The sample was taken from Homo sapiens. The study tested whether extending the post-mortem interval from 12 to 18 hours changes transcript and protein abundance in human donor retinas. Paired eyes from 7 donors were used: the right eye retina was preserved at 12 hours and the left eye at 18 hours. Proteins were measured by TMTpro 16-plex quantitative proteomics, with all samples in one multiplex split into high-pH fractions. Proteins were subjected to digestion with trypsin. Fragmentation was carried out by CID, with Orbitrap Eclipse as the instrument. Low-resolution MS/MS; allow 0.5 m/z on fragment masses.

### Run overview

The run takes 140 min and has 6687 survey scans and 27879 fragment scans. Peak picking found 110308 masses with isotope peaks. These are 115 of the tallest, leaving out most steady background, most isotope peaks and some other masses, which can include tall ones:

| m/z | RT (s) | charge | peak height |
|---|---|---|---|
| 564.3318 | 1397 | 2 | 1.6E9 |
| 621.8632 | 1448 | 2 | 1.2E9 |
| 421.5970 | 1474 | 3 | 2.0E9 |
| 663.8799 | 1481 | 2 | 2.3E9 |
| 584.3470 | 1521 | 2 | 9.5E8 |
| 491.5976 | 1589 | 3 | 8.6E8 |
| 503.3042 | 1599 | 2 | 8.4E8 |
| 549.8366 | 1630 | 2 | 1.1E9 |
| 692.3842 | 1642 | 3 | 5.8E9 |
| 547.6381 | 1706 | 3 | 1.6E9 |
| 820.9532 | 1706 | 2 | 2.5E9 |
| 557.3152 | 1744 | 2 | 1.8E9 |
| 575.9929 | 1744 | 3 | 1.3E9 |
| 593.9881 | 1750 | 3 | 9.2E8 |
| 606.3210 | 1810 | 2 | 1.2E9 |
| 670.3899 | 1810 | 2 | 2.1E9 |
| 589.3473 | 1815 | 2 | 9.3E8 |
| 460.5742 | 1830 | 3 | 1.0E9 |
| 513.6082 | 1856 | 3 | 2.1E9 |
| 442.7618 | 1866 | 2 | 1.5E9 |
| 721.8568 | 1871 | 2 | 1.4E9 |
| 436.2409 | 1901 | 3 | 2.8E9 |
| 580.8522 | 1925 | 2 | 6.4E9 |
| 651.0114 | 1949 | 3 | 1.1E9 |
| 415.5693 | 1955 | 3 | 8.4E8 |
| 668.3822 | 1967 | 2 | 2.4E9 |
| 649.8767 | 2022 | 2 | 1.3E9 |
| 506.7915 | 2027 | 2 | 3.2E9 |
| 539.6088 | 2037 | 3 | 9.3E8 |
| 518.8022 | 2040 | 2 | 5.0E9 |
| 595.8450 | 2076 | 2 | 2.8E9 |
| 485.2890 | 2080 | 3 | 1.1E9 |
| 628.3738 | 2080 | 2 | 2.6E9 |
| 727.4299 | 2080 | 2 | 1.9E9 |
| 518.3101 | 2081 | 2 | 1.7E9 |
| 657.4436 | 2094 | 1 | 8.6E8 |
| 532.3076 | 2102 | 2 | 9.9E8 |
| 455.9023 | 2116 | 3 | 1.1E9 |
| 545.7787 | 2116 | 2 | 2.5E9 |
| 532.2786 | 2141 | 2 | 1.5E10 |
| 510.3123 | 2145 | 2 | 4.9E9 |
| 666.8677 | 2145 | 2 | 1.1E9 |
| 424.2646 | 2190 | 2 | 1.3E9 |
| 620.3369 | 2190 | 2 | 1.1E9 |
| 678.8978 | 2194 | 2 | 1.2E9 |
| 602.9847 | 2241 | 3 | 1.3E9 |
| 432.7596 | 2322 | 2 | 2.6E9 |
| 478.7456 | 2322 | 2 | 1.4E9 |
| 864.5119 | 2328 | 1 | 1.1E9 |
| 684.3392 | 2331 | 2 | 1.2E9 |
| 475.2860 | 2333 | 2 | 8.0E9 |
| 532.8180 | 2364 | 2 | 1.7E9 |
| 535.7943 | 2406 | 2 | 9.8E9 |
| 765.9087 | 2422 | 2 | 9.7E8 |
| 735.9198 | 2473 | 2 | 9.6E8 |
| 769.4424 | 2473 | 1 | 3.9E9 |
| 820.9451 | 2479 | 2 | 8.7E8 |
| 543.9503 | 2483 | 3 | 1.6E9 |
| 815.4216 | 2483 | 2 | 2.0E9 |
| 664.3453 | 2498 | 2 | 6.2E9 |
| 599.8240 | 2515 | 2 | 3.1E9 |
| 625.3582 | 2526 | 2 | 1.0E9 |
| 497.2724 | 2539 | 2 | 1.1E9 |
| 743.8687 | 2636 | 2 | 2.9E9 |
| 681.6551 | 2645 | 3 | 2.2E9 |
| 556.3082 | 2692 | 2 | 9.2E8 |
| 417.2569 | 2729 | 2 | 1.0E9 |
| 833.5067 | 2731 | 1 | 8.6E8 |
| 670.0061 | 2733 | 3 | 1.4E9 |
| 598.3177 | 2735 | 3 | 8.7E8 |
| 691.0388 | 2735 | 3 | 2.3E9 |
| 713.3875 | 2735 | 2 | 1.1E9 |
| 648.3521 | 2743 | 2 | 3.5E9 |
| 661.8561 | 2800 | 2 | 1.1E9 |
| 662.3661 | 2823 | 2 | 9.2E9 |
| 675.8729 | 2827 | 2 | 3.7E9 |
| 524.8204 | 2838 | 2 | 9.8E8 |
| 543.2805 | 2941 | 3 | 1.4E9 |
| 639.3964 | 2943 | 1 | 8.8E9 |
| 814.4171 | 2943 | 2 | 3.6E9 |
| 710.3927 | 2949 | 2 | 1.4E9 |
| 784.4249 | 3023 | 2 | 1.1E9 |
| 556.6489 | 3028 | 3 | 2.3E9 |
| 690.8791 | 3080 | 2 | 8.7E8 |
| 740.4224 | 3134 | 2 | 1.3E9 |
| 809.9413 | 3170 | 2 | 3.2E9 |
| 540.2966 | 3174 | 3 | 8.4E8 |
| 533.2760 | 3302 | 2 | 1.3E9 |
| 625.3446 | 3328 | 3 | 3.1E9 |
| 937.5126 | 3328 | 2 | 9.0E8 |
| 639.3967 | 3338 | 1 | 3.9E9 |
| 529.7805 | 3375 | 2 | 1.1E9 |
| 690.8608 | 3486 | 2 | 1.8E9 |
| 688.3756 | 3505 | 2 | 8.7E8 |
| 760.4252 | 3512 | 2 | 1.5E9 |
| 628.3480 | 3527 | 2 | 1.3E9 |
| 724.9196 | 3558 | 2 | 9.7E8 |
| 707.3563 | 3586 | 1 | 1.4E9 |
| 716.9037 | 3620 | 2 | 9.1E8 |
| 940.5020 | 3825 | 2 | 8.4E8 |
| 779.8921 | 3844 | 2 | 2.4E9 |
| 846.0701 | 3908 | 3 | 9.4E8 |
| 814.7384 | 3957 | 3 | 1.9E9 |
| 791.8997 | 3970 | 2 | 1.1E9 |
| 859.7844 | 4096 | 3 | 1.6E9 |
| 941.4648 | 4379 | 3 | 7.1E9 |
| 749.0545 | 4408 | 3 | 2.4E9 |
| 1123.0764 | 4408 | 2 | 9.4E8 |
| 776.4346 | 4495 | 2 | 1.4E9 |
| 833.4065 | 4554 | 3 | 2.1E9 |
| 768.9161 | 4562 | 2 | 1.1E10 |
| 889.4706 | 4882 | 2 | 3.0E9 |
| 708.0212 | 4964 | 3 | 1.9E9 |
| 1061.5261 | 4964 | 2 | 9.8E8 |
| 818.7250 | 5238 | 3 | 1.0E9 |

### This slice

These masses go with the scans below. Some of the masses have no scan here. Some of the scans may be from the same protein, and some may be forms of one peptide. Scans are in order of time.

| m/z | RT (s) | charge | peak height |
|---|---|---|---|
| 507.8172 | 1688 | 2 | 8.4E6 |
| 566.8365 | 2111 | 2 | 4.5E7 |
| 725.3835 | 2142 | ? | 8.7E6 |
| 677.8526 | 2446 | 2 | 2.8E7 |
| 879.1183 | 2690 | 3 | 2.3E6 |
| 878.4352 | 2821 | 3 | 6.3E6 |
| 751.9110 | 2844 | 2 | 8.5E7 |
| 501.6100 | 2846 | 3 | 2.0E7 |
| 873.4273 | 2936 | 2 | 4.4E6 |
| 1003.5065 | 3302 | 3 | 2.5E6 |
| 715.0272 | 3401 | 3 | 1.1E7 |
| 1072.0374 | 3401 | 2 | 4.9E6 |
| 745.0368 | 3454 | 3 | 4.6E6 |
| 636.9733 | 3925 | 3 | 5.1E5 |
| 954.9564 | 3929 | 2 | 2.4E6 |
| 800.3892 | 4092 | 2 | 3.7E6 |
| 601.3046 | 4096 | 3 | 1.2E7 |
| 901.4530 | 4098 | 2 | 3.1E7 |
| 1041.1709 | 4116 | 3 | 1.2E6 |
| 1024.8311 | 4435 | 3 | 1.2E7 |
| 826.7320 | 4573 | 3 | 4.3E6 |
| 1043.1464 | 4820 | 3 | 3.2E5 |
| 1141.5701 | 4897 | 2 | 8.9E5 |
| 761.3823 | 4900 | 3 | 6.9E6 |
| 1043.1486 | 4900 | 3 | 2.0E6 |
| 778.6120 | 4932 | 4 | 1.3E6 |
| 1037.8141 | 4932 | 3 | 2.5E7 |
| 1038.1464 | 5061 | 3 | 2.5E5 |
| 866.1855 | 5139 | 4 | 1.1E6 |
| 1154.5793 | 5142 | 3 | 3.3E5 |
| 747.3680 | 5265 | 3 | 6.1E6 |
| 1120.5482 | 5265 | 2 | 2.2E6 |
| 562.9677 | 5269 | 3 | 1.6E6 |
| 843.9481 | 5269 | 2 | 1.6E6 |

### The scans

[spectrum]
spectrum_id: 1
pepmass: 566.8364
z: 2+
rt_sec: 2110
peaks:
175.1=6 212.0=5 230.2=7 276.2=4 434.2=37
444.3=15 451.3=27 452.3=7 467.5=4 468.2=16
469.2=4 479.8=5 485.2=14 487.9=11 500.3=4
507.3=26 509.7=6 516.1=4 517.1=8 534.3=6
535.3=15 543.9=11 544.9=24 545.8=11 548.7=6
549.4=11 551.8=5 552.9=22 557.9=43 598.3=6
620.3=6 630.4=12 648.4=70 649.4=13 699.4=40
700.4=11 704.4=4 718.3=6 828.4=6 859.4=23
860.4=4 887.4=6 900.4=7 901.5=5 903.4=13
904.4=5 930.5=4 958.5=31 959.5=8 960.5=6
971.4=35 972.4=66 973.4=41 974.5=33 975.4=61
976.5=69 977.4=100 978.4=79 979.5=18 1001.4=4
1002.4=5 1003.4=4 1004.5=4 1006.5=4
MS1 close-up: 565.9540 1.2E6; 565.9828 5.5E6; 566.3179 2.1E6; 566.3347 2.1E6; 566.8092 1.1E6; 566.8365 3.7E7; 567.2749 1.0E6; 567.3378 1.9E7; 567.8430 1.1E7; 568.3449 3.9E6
Suggested sequence: [TMTpro]-ETLPNVR
ID confidence: 0.99
Marked peaks: 175.1 = y1, 434.2 = b1, 468.2 = y4-NH3, 469.2 = y4-NH3 iso1, 485.2 = y4, 507.3 = a2, 535.3 = b2, 557.9 = p-H2O^2+, 598.3 = y5, 620.3 = a3, 630.4 = b3-H2O, 648.4 = b3, 649.4 = b3 iso1, 699.4 = y6, 700.4 = y6 iso1, 859.4 = b5, 860.4 = b5 iso1, 958.5 = b6, 959.5 = b6 iso1

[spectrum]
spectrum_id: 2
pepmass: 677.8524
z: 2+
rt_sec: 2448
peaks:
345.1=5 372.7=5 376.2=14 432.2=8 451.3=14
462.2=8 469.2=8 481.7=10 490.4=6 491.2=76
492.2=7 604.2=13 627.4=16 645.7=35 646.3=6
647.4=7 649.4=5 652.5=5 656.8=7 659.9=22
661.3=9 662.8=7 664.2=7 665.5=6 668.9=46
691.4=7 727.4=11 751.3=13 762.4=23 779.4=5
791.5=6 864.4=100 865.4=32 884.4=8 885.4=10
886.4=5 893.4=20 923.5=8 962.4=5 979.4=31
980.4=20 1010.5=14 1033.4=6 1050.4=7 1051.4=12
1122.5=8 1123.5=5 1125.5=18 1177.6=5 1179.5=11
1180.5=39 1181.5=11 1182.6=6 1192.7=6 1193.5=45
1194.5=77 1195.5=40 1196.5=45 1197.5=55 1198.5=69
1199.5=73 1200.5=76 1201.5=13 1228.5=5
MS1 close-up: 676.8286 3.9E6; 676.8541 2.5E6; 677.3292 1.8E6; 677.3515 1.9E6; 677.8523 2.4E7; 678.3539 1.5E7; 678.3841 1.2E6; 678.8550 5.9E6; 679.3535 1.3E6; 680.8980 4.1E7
Suggested sequence: [TMTpro]-ADLSAMSAER
ID confidence: 0.99
Marked peaks: 376.2 = b1, 462.2 = y4, 490.4 = y9^2+, 491.2 = b2, 492.2 = b2 iso1, 604.2 = b3, 646.3 = y6-H2O, 664.2 = y6, 668.9 = p-H2O^2+, 691.4 = b4, 751.3 = y7, 762.4 = b5, 864.4 = y8, 865.4 = y8 iso1, 893.4 = b6, 979.4 = y9, 1033.4 = b8-H2O, 1051.4 = b8, 1180.5 = b9, 1181.5 = b9 iso1

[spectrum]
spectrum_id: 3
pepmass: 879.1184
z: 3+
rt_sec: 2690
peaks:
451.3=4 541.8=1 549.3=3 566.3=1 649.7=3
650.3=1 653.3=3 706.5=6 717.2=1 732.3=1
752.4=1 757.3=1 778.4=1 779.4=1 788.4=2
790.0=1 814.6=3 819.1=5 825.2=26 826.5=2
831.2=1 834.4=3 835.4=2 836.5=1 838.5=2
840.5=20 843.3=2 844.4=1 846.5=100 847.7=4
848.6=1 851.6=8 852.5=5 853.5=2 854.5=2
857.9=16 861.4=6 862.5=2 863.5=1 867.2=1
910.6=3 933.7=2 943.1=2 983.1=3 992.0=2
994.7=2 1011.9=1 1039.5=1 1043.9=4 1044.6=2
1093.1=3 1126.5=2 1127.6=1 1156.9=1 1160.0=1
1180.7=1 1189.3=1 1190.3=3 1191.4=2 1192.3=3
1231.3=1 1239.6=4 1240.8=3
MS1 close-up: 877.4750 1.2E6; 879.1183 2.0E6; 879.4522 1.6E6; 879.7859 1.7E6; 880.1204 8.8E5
Suggested sequence: [TMTpro]-EDTK[TMTpro]M[Oxidation]S[Phospho]ISEGTVSDK[TMTpro]
ID confidence: 0.95
Marked peaks: 451.3 = y1, 653.3 = y3, 706.5 = b7-H3PO4^2+, 814.6 = b9-H3PO4^2+, 846.5 = p-H3PO4^3+, 910.6 = y6, 983.1 = b12-H2O^2+, 1126.5 = y8, 1127.6 = y8 iso1, 1239.6 = y9, 1240.8 = y9 iso1

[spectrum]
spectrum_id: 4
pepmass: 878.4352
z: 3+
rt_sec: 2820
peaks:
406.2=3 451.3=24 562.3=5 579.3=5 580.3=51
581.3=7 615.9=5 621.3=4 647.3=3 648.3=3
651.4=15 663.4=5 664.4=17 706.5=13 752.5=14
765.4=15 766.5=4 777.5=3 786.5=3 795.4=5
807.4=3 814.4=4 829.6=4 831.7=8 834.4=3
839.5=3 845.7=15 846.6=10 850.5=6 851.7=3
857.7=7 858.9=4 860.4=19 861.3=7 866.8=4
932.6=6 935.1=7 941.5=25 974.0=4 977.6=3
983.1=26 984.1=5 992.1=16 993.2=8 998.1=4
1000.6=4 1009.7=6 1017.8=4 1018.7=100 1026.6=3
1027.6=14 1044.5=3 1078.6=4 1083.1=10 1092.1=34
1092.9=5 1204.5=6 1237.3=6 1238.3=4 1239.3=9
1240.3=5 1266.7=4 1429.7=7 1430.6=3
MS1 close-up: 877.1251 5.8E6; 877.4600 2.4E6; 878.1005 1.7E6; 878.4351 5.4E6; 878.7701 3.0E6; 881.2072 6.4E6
Suggested sequence: [TMTpro]-TTR[Deamidated]TPDTSTYC[Carbamidomethyl]YETAEK[TMTpro]
ID confidence: 0.90
Marked peaks: 406.2 = b1, 451.3 = y1, 562.3 = y2-H2O, 580.3 = y2, 581.3 = y2 iso1, 647.3 = b3-NH3, 651.4 = y3, 664.4 = b3, 706.5 = b10-H2O^2+, 752.5 = y4, 765.4 = b4, 766.5 = b4 iso1, 795.4 = b11^2+, 935.1 = y13^2+, 941.5 = b13^2+, 977.6 = b6, 983.1 = b14-H2O^2+, 992.1 = b14^2+, 1018.7 = b15-H2O^2+, 1026.6 = y6-H2O, 1027.6 = b15^2+, 1044.5 = y6, 1078.6 = b7, 1083.1 = b16-H2O^2+, 1092.1 = b16^2+, 1204.5 = y7, 1266.7 = b9, 1429.7 = b10, 1430.6 = b10 iso1

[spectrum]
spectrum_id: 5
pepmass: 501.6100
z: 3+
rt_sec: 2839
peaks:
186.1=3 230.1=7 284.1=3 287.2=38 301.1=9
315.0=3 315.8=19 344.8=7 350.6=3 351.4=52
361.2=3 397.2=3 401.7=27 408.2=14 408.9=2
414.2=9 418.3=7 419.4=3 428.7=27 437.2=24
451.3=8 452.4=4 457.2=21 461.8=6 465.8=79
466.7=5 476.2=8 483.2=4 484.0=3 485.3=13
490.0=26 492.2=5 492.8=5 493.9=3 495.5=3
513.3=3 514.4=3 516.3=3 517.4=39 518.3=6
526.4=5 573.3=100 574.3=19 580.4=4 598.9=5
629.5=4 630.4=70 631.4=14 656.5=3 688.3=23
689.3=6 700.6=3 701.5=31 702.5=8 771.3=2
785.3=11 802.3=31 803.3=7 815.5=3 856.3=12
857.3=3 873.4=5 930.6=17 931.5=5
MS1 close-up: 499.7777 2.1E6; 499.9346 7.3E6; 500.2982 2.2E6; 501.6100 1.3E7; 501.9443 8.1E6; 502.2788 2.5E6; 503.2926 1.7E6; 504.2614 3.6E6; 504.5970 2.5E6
Suggested sequence: [TMTpro]-IVLANDPDADR
ID confidence: 0.99
Marked peaks: 287.2 = y5^2+, 315.8 = b3^2+, 344.8 = y6^2+, 351.4 = b4^2+, 361.2 = y3, 401.7 = y7^2+, 408.2 = b5^2+, 418.3 = b1, 419.4 = b1 iso1, 437.2 = y8^2+, 465.8 = b6^2+, 476.2 = y4, 514.4 = b7^2+, 517.4 = b2, 518.3 = b2 iso1, 573.3 = y5, 574.3 = y5 iso1, 630.4 = b3, 631.4 = b3 iso1, 688.3 = y6, 689.3 = y6 iso1, 701.5 = b4, 702.5 = b4 iso1, 785.3 = y7-NH3, 802.3 = y7, 803.3 = y7 iso1, 815.5 = b5, 856.3 = y8-NH3, 857.3 = y8-NH3 iso1, 873.4 = y8, 930.6 = b6, 931.5 = b6 iso1

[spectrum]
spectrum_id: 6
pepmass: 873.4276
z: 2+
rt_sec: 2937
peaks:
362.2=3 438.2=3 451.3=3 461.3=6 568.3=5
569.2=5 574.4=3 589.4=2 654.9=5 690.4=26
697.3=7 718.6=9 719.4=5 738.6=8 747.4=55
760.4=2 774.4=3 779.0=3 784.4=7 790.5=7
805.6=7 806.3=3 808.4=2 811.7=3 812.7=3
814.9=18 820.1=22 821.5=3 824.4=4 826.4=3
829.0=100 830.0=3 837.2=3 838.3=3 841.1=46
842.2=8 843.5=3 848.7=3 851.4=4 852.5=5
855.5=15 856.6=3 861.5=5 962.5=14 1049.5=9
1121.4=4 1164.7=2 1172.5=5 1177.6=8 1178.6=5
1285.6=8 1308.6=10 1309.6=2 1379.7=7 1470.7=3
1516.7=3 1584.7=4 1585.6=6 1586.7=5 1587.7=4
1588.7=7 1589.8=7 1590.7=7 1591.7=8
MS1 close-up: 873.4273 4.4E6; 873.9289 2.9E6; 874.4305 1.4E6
Suggested sequence: [TMTpro]-GVGSNAATSQMAGGYA
ID confidence: 0.90
Marked peaks: 362.2 = b1, 438.2 = y5, 461.3 = b2, 569.2 = y6, 697.3 = y7, 719.4 = b5, 784.4 = y8, 790.5 = b6, 843.5 = b7-H2O, 861.5 = b7, 962.5 = b8, 1049.5 = b9, 1177.6 = b10, 1178.6 = b10 iso1, 1285.6 = y14, 1308.6 = b11, 1309.6 = b11 iso1, 1379.7 = b12

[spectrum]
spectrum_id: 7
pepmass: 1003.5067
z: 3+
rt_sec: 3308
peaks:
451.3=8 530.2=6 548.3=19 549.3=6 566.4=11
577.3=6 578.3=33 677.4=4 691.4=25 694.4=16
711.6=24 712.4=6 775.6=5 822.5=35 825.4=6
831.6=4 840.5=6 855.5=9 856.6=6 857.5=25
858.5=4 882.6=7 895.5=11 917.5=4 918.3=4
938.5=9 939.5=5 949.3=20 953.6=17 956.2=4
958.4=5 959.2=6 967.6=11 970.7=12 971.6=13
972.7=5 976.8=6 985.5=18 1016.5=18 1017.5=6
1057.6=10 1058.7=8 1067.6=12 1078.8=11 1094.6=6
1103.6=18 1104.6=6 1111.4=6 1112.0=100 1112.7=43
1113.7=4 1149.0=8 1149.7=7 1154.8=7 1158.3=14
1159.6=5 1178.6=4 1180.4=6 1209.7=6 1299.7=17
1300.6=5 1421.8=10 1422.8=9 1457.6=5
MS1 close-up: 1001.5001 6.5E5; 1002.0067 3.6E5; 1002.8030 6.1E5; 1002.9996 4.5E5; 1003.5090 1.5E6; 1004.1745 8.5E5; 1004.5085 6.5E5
Suggested sequence: [TMTpro]-QGSPDQVSPVSEM[Oxidation]TSTSLYQDK[TMTpro]
ID confidence: 0.99
Marked peaks: 451.3 = y1, 548.3 = y2-H2O, 566.4 = y2, 577.3 = b3, 677.4 = y3-NH3, 694.4 = y3, 855.5 = y12^2+, 857.5 = y4, 858.5 = y4 iso1, 882.6 = b14^2+, 917.5 = b6, 953.6 = y14^2+, 967.6 = b16-H2O^2+, 970.7 = y5, 1016.5 = b7, 1017.5 = b7 iso1, 1057.6 = y6, 1058.7 = y6 iso1, 1067.6 = b18-H2O^2+, 1103.6 = b8, 1104.6 = b8 iso1, 1158.3 = b19^2+, 1299.7 = b10, 1300.6 = b10 iso1

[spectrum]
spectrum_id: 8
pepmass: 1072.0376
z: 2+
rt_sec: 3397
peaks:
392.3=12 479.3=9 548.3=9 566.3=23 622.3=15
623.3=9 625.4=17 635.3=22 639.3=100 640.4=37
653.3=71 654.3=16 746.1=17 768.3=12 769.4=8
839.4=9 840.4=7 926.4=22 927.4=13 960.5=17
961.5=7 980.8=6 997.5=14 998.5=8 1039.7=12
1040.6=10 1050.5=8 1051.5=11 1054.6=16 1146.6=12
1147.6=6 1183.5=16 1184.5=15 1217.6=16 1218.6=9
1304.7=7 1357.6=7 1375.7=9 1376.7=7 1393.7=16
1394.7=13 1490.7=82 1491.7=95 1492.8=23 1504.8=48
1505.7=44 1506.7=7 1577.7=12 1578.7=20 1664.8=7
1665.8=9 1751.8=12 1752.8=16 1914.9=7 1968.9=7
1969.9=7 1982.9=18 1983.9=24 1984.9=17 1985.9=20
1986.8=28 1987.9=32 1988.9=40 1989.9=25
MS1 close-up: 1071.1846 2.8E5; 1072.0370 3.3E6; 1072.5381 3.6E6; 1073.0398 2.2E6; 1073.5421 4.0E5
Suggested sequence: [TMTpro]-SSSSPPIDAASAEPYGFR
ID confidence: 0.99
Marked peaks: 392.3 = b1, 479.3 = b2, 548.3 = b3-H2O, 566.3 = b3, 622.3 = y5-NH3, 625.4 = a4, 635.3 = b4-H2O, 639.3 = y5, 640.4 = y5 iso1, 653.3 = b4, 654.3 = b4 iso1, 746.1 = y14^2+, 768.3 = y6, 769.4 = y6 iso1, 839.4 = y7, 926.4 = y8, 927.4 = y8 iso1, 960.5 = b7, 961.5 = b7 iso1, 997.5 = y9, 998.5 = y9 iso1, 1050.5 = y10-H2O, 1051.5 = y10-NH3, 1146.6 = b9, 1147.6 = b9 iso1, 1183.5 = y11, 1184.5 = y11 iso1, 1217.6 = b10, 1218.6 = b10 iso1, 1304.7 = b11, 1357.6 = b12-H2O, 1375.7 = b12, 1393.7 = y13, 1394.7 = y13 iso1, 1490.7 = y14, 1491.7 = y14 iso1, 1504.8 = b13, 1505.7 = b13 iso1, 1577.7 = y15, 1664.8 = y16, 1665.8 = y16 iso1, 1751.8 = y17, 1752.8 = y17 iso1, 1968.9 = b17, 1969.9 = b17 iso1

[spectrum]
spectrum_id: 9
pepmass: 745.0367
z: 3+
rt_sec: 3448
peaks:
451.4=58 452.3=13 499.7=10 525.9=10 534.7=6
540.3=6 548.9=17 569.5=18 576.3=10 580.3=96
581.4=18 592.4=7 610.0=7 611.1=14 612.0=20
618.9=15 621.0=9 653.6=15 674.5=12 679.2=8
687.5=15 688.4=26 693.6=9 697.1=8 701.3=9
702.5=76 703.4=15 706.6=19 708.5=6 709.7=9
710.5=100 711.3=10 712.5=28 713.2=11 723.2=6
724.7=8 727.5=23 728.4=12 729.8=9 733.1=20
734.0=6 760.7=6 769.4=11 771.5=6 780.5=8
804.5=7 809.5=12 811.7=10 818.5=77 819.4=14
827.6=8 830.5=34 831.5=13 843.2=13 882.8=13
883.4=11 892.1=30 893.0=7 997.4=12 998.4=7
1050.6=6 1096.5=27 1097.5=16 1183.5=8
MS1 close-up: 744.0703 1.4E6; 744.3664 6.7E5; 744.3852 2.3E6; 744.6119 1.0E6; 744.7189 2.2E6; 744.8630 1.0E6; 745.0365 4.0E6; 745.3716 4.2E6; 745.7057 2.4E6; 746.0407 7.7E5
Suggested sequence: [TMTpro]-TTS[Phospho]PPEVSGYSYEK[TMTpro]
ID confidence: 0.85
Alternatives: [TMTpro]-TT[Phospho]SPPEVSGYSYEK[TMTpro] 0.10
Marked peaks (top candidate): 451.4 = y1, 452.3 = y1 iso1, 525.9 = y6^2+, 548.9 = b7^2+, 569.5 = y7^2+, 576.3 = b3-H3PO4, 580.3 = y2, 581.4 = y2 iso1, 592.4 = b8^2+, 610.0 = y8-H2O^2+, 612.0 = b9-H2O^2+, 618.9 = y8^2+, 621.0 = b9^2+, 653.6 = b10-H3PO4^2+, 693.6 = b10-H2O^2+, 697.1 = b11-H3PO4^2+, 702.5 = b10^2+, 712.5 = p-H3PO4^3+, 780.5 = y11^2+, 818.5 = b12-H2O^2+, 827.6 = b12^2+, 830.5 = y4, 831.5 = y4 iso1, 843.2 = b13-H3PO4^2+, 892.1 = b13^2+, 997.4 = b6, 998.4 = b6 iso1, 1050.6 = y6, 1096.5 = b7, 1097.5 = b7 iso1, 1183.5 = b8

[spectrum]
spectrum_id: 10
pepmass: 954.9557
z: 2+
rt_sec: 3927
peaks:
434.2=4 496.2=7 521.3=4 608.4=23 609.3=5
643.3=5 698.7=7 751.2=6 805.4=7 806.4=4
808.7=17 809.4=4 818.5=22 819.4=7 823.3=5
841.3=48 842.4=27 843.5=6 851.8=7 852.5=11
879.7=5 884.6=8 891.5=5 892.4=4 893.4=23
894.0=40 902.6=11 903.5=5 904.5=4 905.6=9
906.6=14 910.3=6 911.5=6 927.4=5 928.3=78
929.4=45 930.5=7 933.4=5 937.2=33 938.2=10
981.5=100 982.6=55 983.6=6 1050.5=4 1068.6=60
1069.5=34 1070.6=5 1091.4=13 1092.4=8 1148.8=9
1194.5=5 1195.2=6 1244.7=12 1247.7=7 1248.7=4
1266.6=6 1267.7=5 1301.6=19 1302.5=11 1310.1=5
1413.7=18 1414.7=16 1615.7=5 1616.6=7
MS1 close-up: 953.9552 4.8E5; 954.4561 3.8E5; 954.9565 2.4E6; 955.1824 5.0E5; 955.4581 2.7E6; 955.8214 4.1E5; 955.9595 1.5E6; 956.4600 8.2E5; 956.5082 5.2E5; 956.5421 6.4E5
Suggested sequence: [TMTpro]-ESSPLYSPTFSDSTS
ID confidence: 0.99
Marked peaks: 434.2 = b1, 496.2 = y5, 521.3 = b2, 608.4 = b3, 609.3 = b3 iso1, 643.3 = y6, 818.5 = b5, 819.4 = b5 iso1, 823.3 = y8-H2O, 841.3 = y8, 842.4 = y8 iso1, 910.3 = y9-H2O, 928.3 = y9, 929.4 = y9 iso1, 981.5 = b6, 982.6 = b6 iso1, 1050.5 = b7-H2O, 1068.6 = b7, 1069.5 = b7 iso1, 1091.4 = y10, 1092.4 = y10 iso1, 1266.6 = b9, 1267.7 = b9 iso1, 1301.6 = y12, 1302.5 = y12 iso1, 1413.7 = b10, 1414.7 = b10 iso1, 1615.7 = b12

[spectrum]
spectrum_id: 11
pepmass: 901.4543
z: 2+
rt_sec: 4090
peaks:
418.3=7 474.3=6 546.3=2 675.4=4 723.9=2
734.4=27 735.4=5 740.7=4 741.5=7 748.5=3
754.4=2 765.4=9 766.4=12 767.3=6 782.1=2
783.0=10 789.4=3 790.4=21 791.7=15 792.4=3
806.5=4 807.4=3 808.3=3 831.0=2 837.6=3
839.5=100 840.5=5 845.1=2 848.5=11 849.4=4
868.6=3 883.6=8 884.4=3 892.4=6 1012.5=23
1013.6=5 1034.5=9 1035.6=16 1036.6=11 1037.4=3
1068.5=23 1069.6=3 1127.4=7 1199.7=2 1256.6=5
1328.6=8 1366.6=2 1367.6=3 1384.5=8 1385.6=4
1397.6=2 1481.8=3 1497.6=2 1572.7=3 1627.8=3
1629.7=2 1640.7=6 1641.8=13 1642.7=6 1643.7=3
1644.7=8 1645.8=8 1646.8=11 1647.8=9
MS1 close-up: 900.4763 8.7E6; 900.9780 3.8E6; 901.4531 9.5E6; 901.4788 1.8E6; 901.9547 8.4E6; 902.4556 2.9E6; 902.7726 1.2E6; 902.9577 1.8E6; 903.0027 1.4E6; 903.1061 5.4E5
Suggested sequence: [TMTpro]-LQEDYDMESVLR
ID confidence: 0.99
Marked peaks: 418.3 = b1, 474.3 = y4, 546.3 = b2, 675.4 = b3, 734.4 = y6, 735.4 = y6 iso1, 790.4 = b4, 892.4 = p-H2O^2+, 1012.5 = y8, 1013.6 = y8 iso1, 1068.5 = b6, 1069.6 = b6 iso1, 1127.4 = y9, 1199.7 = b7, 1256.6 = y10, 1328.6 = b8, 1366.6 = y11-H2O, 1367.6 = y11-NH3, 1384.5 = y11, 1385.6 = y11 iso1, 1397.6 = b9-H2O, 1497.6 = b10-NH3, 1627.8 = b11

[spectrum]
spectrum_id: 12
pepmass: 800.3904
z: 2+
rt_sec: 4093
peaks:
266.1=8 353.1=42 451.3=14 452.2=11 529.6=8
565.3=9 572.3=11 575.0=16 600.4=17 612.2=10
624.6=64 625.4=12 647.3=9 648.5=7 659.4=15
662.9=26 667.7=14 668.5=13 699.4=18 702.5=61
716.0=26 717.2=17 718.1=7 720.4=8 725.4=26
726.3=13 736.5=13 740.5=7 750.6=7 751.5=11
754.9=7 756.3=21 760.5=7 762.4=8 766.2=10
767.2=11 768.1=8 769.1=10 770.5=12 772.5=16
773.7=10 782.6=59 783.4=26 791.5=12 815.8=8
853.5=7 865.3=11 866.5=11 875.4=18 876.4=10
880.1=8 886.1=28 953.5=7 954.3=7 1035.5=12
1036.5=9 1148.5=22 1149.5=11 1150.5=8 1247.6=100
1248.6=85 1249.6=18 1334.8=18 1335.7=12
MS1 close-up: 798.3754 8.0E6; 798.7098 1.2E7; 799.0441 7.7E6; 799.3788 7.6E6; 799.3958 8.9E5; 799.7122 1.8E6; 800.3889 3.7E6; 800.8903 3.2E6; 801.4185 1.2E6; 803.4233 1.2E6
Suggested sequence: [TMTpro]-QDVDLC[Carbamidomethyl]LVSSC[Carbamidomethyl]
ID confidence: 0.99
Marked peaks: 266.1 = y2, 353.1 = y3, 565.3 = y5, 647.3 = b3, 725.4 = y6, 726.3 = y6 iso1, 762.4 = b4, 791.5 = p-H2O^2+, 875.4 = b5, 876.4 = b5 iso1, 953.5 = y8, 1035.5 = b6, 1036.5 = b6 iso1, 1148.5 = b7, 1247.6 = b8, 1248.6 = b8 iso1, 1334.8 = b9, 1335.7 = b9 iso1

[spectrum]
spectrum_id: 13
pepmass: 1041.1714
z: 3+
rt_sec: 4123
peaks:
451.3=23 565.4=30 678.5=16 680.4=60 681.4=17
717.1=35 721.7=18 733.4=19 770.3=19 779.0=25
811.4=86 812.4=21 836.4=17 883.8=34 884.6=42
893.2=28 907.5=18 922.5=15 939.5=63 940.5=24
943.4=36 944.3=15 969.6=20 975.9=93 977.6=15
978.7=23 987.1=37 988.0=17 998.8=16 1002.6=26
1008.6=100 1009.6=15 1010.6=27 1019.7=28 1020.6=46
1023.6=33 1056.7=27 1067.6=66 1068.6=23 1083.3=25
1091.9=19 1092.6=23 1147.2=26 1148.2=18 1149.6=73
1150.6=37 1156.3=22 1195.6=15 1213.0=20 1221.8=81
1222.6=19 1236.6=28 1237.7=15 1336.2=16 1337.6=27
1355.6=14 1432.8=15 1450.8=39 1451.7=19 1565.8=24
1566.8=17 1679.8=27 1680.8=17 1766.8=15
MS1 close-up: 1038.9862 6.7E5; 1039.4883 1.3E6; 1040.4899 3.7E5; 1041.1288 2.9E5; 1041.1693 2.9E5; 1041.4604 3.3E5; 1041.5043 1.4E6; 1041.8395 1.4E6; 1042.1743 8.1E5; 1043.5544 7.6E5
Suggested sequence: [TMTpro]-EALDSSLESTLDNSC[Carbamidomethyl]QGAQMDNK[TMTpro]
ID confidence: 0.99
Marked peaks: 451.3 = y1, 565.4 = y2, 678.5 = y9^2+, 680.4 = y3, 681.4 = y3 iso1, 717.1 = b11-H2O^2+, 733.4 = b4, 779.0 = y11^2+, 811.4 = y4, 812.4 = y4 iso1, 836.4 = y12^2+, 883.8 = b14^2+, 893.2 = y13^2+, 907.5 = b6, 922.5 = y5-NH3, 939.5 = y5, 940.5 = y5 iso1, 943.4 = y14^2+, 987.1 = y15^2+, 1002.6 = b7-H2O, 1010.6 = y6, 1020.6 = b7, 1056.7 = b17^2+, 1067.6 = y7, 1068.6 = y7 iso1, 1147.2 = b19-H2O^2+, 1149.6 = b8, 1150.6 = b8 iso1, 1156.3 = b19^2+, 1195.6 = y8, 1221.8 = b20^2+, 1236.6 = b9, 1237.7 = b9 iso1, 1336.2 = b22^2+, 1337.6 = b10, 1355.6 = y9, 1432.8 = b11-H2O, 1450.8 = b11, 1451.7 = b11 iso1, 1565.8 = b12, 1566.8 = b12 iso1, 1679.8 = b13, 1680.8 = b13 iso1, 1766.8 = b14

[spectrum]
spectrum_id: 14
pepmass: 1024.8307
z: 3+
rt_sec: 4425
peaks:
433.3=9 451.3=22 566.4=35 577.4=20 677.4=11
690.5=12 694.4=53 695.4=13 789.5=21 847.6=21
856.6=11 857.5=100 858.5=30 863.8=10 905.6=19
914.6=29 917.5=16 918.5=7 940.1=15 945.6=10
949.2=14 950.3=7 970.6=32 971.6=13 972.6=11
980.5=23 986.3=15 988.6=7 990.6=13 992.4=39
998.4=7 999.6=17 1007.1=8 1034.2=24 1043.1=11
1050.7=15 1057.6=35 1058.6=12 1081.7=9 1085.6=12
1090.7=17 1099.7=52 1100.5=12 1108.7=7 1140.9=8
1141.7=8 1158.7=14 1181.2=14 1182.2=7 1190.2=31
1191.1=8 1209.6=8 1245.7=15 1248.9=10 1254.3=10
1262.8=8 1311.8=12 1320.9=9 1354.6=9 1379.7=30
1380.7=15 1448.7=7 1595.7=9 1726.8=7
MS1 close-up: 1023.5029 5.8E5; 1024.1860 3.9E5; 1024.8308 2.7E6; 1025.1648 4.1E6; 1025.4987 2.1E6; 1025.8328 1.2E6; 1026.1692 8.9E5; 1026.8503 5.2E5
Relative to scan 7, the neutral mass is about 63.97 Da heavier. The peaks in common include scan 7's b3, b6, y1, y2, y3, y4, y5 and y6. Moved by the same mass, divided by the ion's charge: scan 7's b14^2+ to 914.6, b19^2+ to 1190.2.
Suggested sequence: [TMTpro]-QGSPDQVS[Phospho]PVSEMTSTSLYQDK[TMTpro]
ID confidence: 0.99
Marked peaks: 433.3 = b1, 451.3 = y1, 566.4 = y2, 577.4 = b3, 677.4 = y3-NH3, 690.5 = b10^2+, 694.4 = y3, 695.4 = y3 iso1, 789.5 = b5, 847.6 = y12^2+, 857.5 = y4, 858.5 = y4 iso1, 863.8 = b13^2+, 905.6 = b14-H2O^2+, 914.6 = b14^2+, 917.5 = b6, 918.5 = b6 iso1, 945.6 = y14^2+, 949.2 = b15-H2O^2+, 970.6 = y5, 971.6 = y5 iso1, 988.6 = a7, 992.4 = p-H3PO4^3+, 998.4 = b7-H2O, 999.6 = b7-NH3 or b16-H2O^2+, 1043.1 = b17-H2O^2+, 1057.6 = y6, 1058.6 = y6 iso1, 1085.6 = b8-H3PO4, 1099.7 = b18-H2O^2+, 1108.7 = b18^2+, 1140.9 = b19-H3PO4^2+, 1158.7 = y7, 1181.2 = b19-H2O^2+, 1190.2 = b19^2+, 1245.7 = y8, 1248.9 = y19^2+, 1254.3 = b20^2+, 1262.8 = b21-H3PO4^2+, 1311.8 = b21^2+ or y21-H2O^2+, 1320.9 = y21^2+, 1379.7 = b10, 1380.7 = b10 iso1, 1448.7 = b11-H2O, 1595.7 = b12, 1726.8 = b13

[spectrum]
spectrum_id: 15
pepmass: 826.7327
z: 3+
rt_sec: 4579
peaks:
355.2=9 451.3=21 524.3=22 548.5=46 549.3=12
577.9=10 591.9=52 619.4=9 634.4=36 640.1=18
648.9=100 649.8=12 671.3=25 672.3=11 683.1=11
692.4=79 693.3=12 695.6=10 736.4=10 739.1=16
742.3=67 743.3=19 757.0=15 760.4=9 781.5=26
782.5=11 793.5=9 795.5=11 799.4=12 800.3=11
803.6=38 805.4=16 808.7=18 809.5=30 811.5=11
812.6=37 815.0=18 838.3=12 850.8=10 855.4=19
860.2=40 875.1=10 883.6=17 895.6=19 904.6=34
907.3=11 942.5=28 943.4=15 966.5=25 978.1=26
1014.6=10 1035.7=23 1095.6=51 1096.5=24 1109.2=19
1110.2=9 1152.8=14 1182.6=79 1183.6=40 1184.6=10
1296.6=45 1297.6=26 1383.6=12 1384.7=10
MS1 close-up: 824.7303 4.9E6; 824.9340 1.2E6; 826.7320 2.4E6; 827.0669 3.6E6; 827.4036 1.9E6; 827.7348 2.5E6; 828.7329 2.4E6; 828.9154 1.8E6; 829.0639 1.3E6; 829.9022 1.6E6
Suggested sequence: [TMTpro]-SIEFGQESPEQSLAM[Oxidation]DFSR
ID confidence: 0.99
Marked peaks: 524.3 = y4, 548.5 = b7^2+, 634.4 = b3, 648.9 = y11^2+, 671.3 = y5, 672.3 = y5 iso1, 692.4 = y12^2+, 742.3 = y6, 743.3 = y6 iso1, 757.0 = y13^2+, 781.5 = b4, 782.5 = b4 iso1, 803.6 = b12-H2O^2+, 812.6 = b12^2+, 838.3 = b5 or y7-NH3, 855.4 = y7, 860.2 = b13-H2O^2+, 895.6 = b14-H2O^2+, 904.6 = b14^2+, 942.5 = y8, 943.4 = y8 iso1, 966.5 = b6, 978.1 = b15^2+, 1035.7 = b16^2+, 1095.6 = b7, 1096.5 = b7 iso1, 1109.2 = b17^2+, 1152.8 = b18^2+, 1182.6 = b8, 1183.6 = b8 iso1, 1296.6 = y11, 1297.6 = y11 iso1, 1383.6 = y12, 1384.7 = y12 iso1

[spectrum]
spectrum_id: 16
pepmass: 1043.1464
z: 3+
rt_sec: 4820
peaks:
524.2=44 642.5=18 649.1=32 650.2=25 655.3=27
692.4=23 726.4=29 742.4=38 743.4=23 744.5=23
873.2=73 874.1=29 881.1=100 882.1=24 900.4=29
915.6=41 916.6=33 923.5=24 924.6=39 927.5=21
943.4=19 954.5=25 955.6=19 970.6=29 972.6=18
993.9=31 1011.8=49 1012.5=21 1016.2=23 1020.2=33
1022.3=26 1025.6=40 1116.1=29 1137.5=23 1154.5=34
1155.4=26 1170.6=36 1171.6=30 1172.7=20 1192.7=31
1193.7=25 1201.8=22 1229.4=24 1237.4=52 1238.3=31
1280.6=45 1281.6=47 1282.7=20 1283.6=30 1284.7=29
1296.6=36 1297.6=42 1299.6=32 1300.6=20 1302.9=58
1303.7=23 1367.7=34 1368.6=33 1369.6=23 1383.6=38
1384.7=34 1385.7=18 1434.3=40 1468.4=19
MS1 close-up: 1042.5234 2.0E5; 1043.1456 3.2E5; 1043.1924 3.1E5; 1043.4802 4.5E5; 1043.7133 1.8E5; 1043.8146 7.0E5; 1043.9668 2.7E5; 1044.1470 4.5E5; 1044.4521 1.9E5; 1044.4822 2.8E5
Suggested sequence: [TMTpro]-SEQSSM[Oxidation]SIEFGQESPEQSLAMDFSR
ID confidence: 0.45
Alternatives: [TMTpro]-SEQSSMSIEFGQESPEQSLAM[Oxidation]DFSR 0.45
Marked peaks (top candidate): 524.2 = y4, 655.3 = y5, 726.4 = y6, 881.1 = b13^2+, 924.6 = b14^2+, 970.6 = y17-H2O^2+ or b6, 1170.6 = b8, 1171.6 = b8 iso1, 1192.7 = b19-H2O^2+, 1201.8 = b19^2+, 1237.4 = b20^2+, 1280.6 = y11, 1281.6 = b9-H2O, 1282.7 = b9-H2O iso1, 1299.6 = b9, 1300.6 = b9 iso1, 1302.9 = b21^2+, 1367.7 = y12

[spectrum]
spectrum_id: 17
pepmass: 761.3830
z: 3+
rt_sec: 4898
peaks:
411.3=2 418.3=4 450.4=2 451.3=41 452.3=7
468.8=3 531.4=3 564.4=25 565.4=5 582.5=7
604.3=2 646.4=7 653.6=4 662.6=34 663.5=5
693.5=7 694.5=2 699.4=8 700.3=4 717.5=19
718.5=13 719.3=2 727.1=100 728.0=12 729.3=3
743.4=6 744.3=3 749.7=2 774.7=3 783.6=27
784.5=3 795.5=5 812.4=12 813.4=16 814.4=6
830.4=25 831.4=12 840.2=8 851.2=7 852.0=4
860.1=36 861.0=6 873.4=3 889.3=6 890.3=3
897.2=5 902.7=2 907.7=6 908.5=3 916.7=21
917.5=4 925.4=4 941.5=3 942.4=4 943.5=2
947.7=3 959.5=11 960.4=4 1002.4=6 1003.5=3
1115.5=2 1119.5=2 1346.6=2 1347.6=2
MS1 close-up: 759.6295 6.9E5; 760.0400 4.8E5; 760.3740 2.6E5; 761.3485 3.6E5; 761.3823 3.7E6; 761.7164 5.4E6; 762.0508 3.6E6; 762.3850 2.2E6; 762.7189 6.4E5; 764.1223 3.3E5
Suggested sequence: SWDTNLIEC[Carbamidomethyl]NLDQELK[TMTpro]
ID confidence: 0.99
Marked peaks: 411.3 = y4^2+, 451.3 = y1, 452.3 = y1 iso1, 468.8 = y5^2+, 564.4 = y2, 565.4 = y2 iso1, 604.3 = b5, 662.6 = y8^2+, 693.5 = y3, 694.5 = y3 iso1, 699.4 = b6-H2O, 717.5 = b6, 727.1 = y9^2+, 783.6 = y10^2+, 795.5 = b13^2+, 812.4 = b7-H2O, 813.4 = b7-NH3, 814.4 = b7-NH3 iso1, 830.4 = b7, 831.4 = b7 iso1, 840.2 = y11^2+, 860.1 = b14^2+, 897.2 = y12^2+, 916.7 = b15^2+, 941.5 = b8-H2O, 942.4 = b8-NH3, 943.5 = b8-NH3 iso1, 947.7 = y13^2+, 959.5 = b8, 960.4 = b8 iso1, 1119.5 = b9, 1346.6 = b11, 1347.6 = b11 iso1

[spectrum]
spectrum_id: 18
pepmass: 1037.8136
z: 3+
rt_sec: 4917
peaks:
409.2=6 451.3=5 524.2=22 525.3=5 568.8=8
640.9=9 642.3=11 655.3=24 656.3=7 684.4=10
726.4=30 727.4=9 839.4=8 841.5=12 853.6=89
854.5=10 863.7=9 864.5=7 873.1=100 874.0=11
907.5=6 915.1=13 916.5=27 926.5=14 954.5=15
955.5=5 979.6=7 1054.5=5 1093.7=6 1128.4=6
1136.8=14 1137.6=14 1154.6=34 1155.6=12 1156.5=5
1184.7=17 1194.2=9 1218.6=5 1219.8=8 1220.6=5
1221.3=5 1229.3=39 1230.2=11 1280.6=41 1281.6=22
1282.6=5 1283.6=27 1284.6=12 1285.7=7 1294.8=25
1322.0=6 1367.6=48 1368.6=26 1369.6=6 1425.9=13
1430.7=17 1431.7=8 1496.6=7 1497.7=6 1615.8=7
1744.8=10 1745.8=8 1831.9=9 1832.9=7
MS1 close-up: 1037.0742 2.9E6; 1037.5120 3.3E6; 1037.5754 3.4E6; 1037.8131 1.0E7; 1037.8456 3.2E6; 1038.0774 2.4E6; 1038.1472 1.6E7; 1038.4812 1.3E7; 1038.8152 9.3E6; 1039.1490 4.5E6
Against scan 15, this peptide measures about 633.24 Da heavier. Recurring here: that scan's y4. Shifted by that mass, divided by the ion's charge: that scan's b15^2+ to 1294.8 (b21^2+ here), b17^2+ to 1425.9 (b23^2+ here).
Suggested sequence: [TMTpro]-SEQSSMSIEFGQESPEQSLAMDFSR
ID confidence: 0.99
Marked peaks: 409.2 = y3, 524.2 = y4, 525.3 = y4 iso1, 640.9 = y11^2+, 642.3 = b9^2+, 655.3 = y5, 656.3 = y5 iso1, 684.4 = y12^2+, 726.4 = y6, 727.4 = y6 iso1, 839.4 = y7, 841.5 = y15^2+, 873.1 = b13^2+, 907.5 = b14-H2O^2+, 915.1 = y16^2+, 916.5 = b14^2+, 926.5 = y8, 954.5 = b6, 955.5 = b6 iso1, 979.6 = y17^2+, 1054.5 = y9, 1093.7 = b17^2+, 1154.6 = b8, 1155.6 = b8 iso1, 1184.7 = b19-H2O^2+, 1229.3 = b20^2+, 1280.6 = y11, 1281.6 = y11 iso1, 1283.6 = b9, 1284.6 = b9 iso1, 1294.8 = b21^2+, 1367.6 = y12, 1368.6 = y12 iso1, 1425.9 = b23^2+, 1430.7 = b10, 1431.7 = b10 iso1, 1496.6 = y13, 1497.7 = y13 iso1, 1615.8 = b12, 1744.8 = b13, 1745.8 = b13 iso1, 1831.9 = b14, 1832.9 = b14 iso1

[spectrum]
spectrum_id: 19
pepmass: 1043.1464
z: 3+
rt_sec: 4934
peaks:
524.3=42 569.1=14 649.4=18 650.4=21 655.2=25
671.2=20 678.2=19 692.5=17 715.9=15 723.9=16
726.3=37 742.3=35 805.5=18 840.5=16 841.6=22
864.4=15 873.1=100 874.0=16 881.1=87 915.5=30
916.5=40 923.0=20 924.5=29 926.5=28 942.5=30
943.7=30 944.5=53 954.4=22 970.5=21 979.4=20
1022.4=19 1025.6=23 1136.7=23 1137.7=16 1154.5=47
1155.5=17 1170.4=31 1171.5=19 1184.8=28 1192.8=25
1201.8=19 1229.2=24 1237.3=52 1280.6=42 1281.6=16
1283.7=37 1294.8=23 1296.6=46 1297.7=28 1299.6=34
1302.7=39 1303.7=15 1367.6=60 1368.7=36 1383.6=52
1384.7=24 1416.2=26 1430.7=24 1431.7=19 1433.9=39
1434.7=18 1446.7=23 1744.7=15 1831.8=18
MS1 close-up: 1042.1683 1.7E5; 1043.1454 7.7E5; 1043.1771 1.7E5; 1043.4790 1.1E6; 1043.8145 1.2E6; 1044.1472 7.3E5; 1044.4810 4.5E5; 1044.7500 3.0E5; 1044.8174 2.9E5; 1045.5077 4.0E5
Compared with scan 18, this peptide measures about 16.00 Da heavier. The peaks in common include that scan's b9, b10, b13, b13^2+, b14, b14^2+, b20^2+ and y4. Shifted by that mass, divided by the ion's charge: that scan's b21^2+ to 1302.7, b23^2+ to 1433.9, y5 to 671.2, y6 to 742.3, y8 to 942.5.
Suggested sequence: [TMTpro]-SEQSSMSIEFGQESPEQSLAM[Oxidation]DFSR
ID confidence: 0.80
Alternatives: [TMTpro]-SEQSSM[Oxidation]SIEFGQESPEQSLAMDFSR 0.15
Marked peaks (top candidate): 524.3 = y4, 649.4 = b3, 671.2 = y5, 692.5 = y12^2+, 715.9 = b10^2+, 742.3 = y6, 805.5 = b5-H2O, 840.5 = y15-H2O^2+, 873.1 = b13^2+, 916.5 = b14^2+, 923.0 = y16^2+, 924.5 = y8-H2O, 926.5 = a6, 942.5 = y8, 954.4 = b6, 1154.5 = b8, 1155.5 = b8 iso1, 1229.2 = b20^2+, 1283.7 = b9, 1296.6 = y11, 1297.7 = y11 iso1, 1302.7 = b21^2+, 1383.6 = y12, 1384.7 = y12 iso1, 1430.7 = b10, 1431.7 = b10 iso1, 1433.9 = b23^2+, 1744.7 = b13, 1831.8 = b14

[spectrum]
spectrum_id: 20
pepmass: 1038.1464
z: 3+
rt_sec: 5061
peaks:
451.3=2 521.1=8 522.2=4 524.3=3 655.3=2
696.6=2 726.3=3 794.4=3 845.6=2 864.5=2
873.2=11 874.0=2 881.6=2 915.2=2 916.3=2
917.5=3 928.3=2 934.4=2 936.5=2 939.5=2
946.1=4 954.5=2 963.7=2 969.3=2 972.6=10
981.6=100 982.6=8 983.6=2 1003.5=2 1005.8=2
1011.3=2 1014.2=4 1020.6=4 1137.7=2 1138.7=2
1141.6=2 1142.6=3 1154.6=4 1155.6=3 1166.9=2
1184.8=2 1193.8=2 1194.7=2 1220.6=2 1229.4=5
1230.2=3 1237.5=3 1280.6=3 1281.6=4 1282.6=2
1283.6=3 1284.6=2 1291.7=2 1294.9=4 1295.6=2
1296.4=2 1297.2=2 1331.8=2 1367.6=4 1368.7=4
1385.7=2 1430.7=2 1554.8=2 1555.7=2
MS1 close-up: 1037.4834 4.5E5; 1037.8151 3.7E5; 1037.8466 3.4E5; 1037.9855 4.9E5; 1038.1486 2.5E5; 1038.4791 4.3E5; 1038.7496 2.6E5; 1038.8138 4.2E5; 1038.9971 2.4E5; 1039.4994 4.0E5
Suggested sequence: [TMTpro]-SEQSSMSIEFGQESPEQSLAMDFSR with an M+1 precursor
ID confidence: 0.80
Alternatives: [TMTpro]-SEQSSMSIEFGQESPEQ[Deamidated]SLAMDFSR 0.05
Marked peaks (top candidate): 521.1 = b2 or b7^2+, 524.3 = y4, 655.3 = y5, 726.3 = y6, 873.2 = b13^2+, 915.2 = y16^2+, 954.5 = b6, 1020.6 = b16-H2O^2+, 1154.6 = b8, 1155.6 = b8 iso1, 1280.6 = y11, 1283.6 = b9, 1284.6 = b9 iso1, 1367.6 = y12, 1430.7 = b10

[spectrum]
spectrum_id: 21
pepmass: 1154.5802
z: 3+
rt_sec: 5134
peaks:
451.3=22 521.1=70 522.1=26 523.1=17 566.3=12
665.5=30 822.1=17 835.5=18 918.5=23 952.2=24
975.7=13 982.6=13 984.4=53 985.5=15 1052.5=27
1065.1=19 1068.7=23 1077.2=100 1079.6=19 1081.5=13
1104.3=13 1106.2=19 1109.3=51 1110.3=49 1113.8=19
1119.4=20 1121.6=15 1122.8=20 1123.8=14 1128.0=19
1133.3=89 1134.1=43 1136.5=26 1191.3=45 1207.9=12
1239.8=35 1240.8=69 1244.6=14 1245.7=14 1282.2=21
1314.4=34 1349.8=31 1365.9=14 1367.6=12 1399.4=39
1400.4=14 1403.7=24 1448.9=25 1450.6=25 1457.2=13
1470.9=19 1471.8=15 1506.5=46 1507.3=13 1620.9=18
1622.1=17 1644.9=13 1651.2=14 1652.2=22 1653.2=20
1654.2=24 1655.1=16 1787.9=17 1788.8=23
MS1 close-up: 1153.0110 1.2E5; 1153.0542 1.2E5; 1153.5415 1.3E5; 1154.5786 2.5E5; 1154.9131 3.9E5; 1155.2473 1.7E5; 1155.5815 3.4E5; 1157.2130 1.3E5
Suggested sequence: [TMTpro]-EEEYEPEK[TMTpro]MEAEDYVM[Oxidation]AVVDK[TMTpro]
ID confidence: 0.99
Marked peaks: 451.3 = y1, 566.3 = y2, 665.5 = y3, 822.1 = b8^2+, 835.5 = y5, 952.2 = b10^2+, 982.6 = y6, 984.4 = b5, 985.5 = b5 iso1, 1052.5 = b12^2+, 1081.5 = y7 or b6, 1109.3 = b13^2+, 1191.3 = y15^2+ or b14^2+, 1239.8 = y16^2+, 1240.8 = b15^2+, 1244.6 = y8, 1314.4 = b16^2+, 1349.8 = b17^2+, 1399.4 = b18^2+, 1448.9 = b19^2+, 1450.6 = y19^2+, 1506.5 = b20^2+

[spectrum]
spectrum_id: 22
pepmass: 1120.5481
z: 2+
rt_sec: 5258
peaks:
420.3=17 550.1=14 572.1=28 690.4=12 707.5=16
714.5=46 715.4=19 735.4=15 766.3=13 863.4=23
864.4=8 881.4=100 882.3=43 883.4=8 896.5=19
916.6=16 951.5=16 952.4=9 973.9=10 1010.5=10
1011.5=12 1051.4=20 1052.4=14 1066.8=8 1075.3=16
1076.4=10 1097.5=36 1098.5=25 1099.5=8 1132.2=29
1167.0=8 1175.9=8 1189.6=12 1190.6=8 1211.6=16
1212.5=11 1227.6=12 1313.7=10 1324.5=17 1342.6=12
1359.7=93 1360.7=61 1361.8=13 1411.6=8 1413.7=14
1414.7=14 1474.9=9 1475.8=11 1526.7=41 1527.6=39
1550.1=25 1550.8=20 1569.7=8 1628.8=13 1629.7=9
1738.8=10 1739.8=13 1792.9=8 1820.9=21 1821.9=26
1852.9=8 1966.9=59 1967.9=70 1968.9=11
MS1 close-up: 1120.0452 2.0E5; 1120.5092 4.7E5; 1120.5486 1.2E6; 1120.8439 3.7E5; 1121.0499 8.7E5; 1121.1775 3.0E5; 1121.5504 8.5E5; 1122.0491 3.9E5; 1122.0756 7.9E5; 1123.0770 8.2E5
Suggested sequence: [TMTpro]-DC[Carbamidomethyl]GEDGLC[Carbamidomethyl]ISDLVLDVR
ID confidence: 0.99
Marked peaks: 420.3 = b1, 714.5 = y6, 715.4 = y6 iso1, 766.3 = b4, 863.4 = b5-H2O, 864.4 = b5-H2O iso1, 881.4 = b5, 882.3 = b5 iso1, 916.6 = y8, 1011.5 = y9-H2O, 1051.4 = b7, 1052.4 = b7 iso1, 1189.6 = y10, 1190.6 = y10 iso1, 1211.6 = b8, 1212.5 = b8 iso1, 1324.5 = b9, 1342.6 = y12-NH3, 1359.7 = y12, 1360.7 = y12 iso1, 1411.6 = b10, 1474.9 = y13, 1526.7 = b11, 1527.6 = b11 iso1, 1738.8 = b13, 1739.8 = b13 iso1, 1820.9 = y16, 1821.9 = y16 iso1, 1966.9 = b15, 1967.9 = b15 iso1

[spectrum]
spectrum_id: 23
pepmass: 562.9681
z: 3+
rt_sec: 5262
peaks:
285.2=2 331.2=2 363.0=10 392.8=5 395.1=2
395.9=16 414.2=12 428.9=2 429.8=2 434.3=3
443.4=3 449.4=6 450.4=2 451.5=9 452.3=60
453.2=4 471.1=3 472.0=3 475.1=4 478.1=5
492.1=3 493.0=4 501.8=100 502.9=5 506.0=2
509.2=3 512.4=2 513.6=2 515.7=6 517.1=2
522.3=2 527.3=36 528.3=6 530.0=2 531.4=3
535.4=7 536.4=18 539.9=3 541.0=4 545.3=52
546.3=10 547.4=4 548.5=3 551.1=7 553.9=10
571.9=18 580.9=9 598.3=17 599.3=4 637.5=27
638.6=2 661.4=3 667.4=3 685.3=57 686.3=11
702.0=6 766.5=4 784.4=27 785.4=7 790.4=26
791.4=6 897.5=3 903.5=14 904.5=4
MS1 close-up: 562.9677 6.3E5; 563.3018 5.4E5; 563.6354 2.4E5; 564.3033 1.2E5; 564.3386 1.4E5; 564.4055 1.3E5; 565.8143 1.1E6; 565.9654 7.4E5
Suggested sequence: [TMTpro]-ELNELVSAIEEH
ID confidence: 0.99
Marked peaks: 285.2 = y2, 392.8 = y7^2+, 395.9 = b4^2+, 414.2 = y3, 434.3 = b1, 449.4 = y8^2+, 452.3 = b5^2+, 501.8 = b6^2+, 509.2 = y4-H2O, 527.3 = y4, 528.3 = y4 iso1, 536.4 = b7-H2O^2+, 545.3 = b7^2+, 571.9 = b8-H2O^2+, 580.9 = b8^2+, 598.3 = y5, 599.3 = y5 iso1, 637.5 = b9^2+, 661.4 = b3, 685.3 = y6, 686.3 = y6 iso1, 784.4 = y7, 785.4 = y7 iso1, 790.4 = b4, 791.4 = b4 iso1, 897.5 = y8, 903.5 = b5, 904.5 = b5 iso1

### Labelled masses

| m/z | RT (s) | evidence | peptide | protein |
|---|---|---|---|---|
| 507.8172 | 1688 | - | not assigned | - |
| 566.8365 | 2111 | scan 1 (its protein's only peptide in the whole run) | [TMTpro]-ETLPNVR | DR1 (rests on one peptide) |
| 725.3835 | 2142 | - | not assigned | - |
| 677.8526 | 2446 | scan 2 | [TMTpro]-ADLSAMSAER | SERPINB9 |
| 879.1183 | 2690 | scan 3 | [TMTpro]-EDTK[TMTpro]M[Oxidation]S[Phospho]ISEGTVSDK[TMTpro] | MAP1B |
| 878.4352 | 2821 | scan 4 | [TMTpro]-TTR[Deamidated]TPDTSTYC[Carbamidomethyl]YETAEK[TMTpro] | MAP1B |
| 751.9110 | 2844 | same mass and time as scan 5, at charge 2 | [TMTpro]-IVLANDPDADR | PGM2 |
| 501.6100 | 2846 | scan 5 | [TMTpro]-IVLANDPDADR | PGM2 |
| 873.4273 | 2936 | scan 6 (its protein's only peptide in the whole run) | [TMTpro]-GVGSNAATSQMAGGYA | PLLP (rests on one peptide) |
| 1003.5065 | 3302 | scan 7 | [TMTpro]-QGSPDQVSPVSEM[Oxidation]TSTSLYQDK[TMTpro] | MAP1B |
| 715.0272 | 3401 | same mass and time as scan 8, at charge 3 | [TMTpro]-SSSSPPIDAASAEPYGFR | MAP1B |
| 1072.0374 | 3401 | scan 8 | [TMTpro]-SSSSPPIDAASAEPYGFR | MAP1B |
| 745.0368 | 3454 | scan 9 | [TMTpro]-TTS[Phospho]PPEVSGYSYEK[TMTpro] (site uncertain) | MAP1B |
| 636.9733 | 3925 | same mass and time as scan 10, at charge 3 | [TMTpro]-ESSPLYSPTFSDSTS | MAP1B |
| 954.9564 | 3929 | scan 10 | [TMTpro]-ESSPLYSPTFSDSTS | MAP1B |
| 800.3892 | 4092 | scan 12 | [TMTpro]-QDVDLC[Carbamidomethyl]LVSSC[Carbamidomethyl] | MAP1B |
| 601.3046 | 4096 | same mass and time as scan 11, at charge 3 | [TMTpro]-LQEDYDMESVLR | SERPINB9 |
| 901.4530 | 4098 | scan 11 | [TMTpro]-LQEDYDMESVLR | SERPINB9 |
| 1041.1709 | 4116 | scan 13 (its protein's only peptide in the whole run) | [TMTpro]-EALDSSLESTLDNSC[Carbamidomethyl]QGAQMDNK[TMTpro] | NCOA7 (rests on one peptide) |
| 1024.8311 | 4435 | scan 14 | [TMTpro]-QGSPDQVS[Phospho]PVSEMTSTSLYQDK[TMTpro] | MAP1B |
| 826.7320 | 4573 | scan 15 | [TMTpro]-SIEFGQESPEQSLAM[Oxidation]DFSR | MAP1B |
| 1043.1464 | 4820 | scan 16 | [TMTpro]-SEQSSM[Oxidation]SIEFGQESPEQSLAMDFSR (site uncertain) | MAP1B |
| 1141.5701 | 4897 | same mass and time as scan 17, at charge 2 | SWDTNLIEC[Carbamidomethyl]NLDQELK[TMTpro] | MAP1B |
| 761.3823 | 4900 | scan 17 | SWDTNLIEC[Carbamidomethyl]NLDQELK[TMTpro] | MAP1B |
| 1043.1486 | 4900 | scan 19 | [TMTpro]-SEQSSMSIEFGQESPEQSLAM[Oxidation]DFSR (site uncertain) | MAP1B |
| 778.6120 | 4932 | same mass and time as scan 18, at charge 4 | [TMTpro]-SEQSSMSIEFGQESPEQSLAMDFSR | MAP1B |
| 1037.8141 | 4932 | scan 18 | [TMTpro]-SEQSSMSIEFGQESPEQSLAMDFSR | MAP1B |
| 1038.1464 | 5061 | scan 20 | [TMTpro]-SEQSSMSIEFGQESPEQSLAMDFSR with an M+1 precursor (uncertain) | MAP1B |
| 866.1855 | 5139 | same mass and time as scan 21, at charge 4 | [TMTpro]-EEEYEPEK[TMTpro]MEAEDYVM[Oxidation]AVVDK[TMTpro] | MAP1B |
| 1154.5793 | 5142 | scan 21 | [TMTpro]-EEEYEPEK[TMTpro]MEAEDYVM[Oxidation]AVVDK[TMTpro] | MAP1B |
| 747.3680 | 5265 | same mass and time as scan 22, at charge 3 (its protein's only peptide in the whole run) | [TMTpro]-DC[Carbamidomethyl]GEDGLC[Carbamidomethyl]ISDLVLDVR | ITGA2 (rests on one peptide) |
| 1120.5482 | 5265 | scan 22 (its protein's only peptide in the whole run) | [TMTpro]-DC[Carbamidomethyl]GEDGLC[Carbamidomethyl]ISDLVLDVR | ITGA2 (rests on one peptide) |
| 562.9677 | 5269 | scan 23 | [TMTpro]-ELNELVSAIEEH | PGM2 |
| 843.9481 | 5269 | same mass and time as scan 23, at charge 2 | [TMTpro]-ELNELVSAIEEH | PGM2 |

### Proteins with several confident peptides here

- Scans 2 and 11: 2 peptides of Serpin B9 (SERPINB9, P50453). These scans cover residues 274-285 and 298-307 of its 376 residues.
- Scans 3, 4, 7, 8, 9, 10, 12, 14, 15, 16, 17, 18, 19, 20 and 21: 11 peptides of Microtubule-associated protein 1B (MAP1B, P46821). These scans cover residues 65-80, 1031-1051, 1436-1457, 1515-1529, 1640-1664, 1791-1805, 1816-1833, 1963-1976, 2031-2047 and 2078-2088 of its 2468 residues.
- Scans 5 and 23: 2 peptides of Phosphopentomutase (PGM2, Q96G03). These scans cover residues 317-327 and 587-598 of its 612 residues.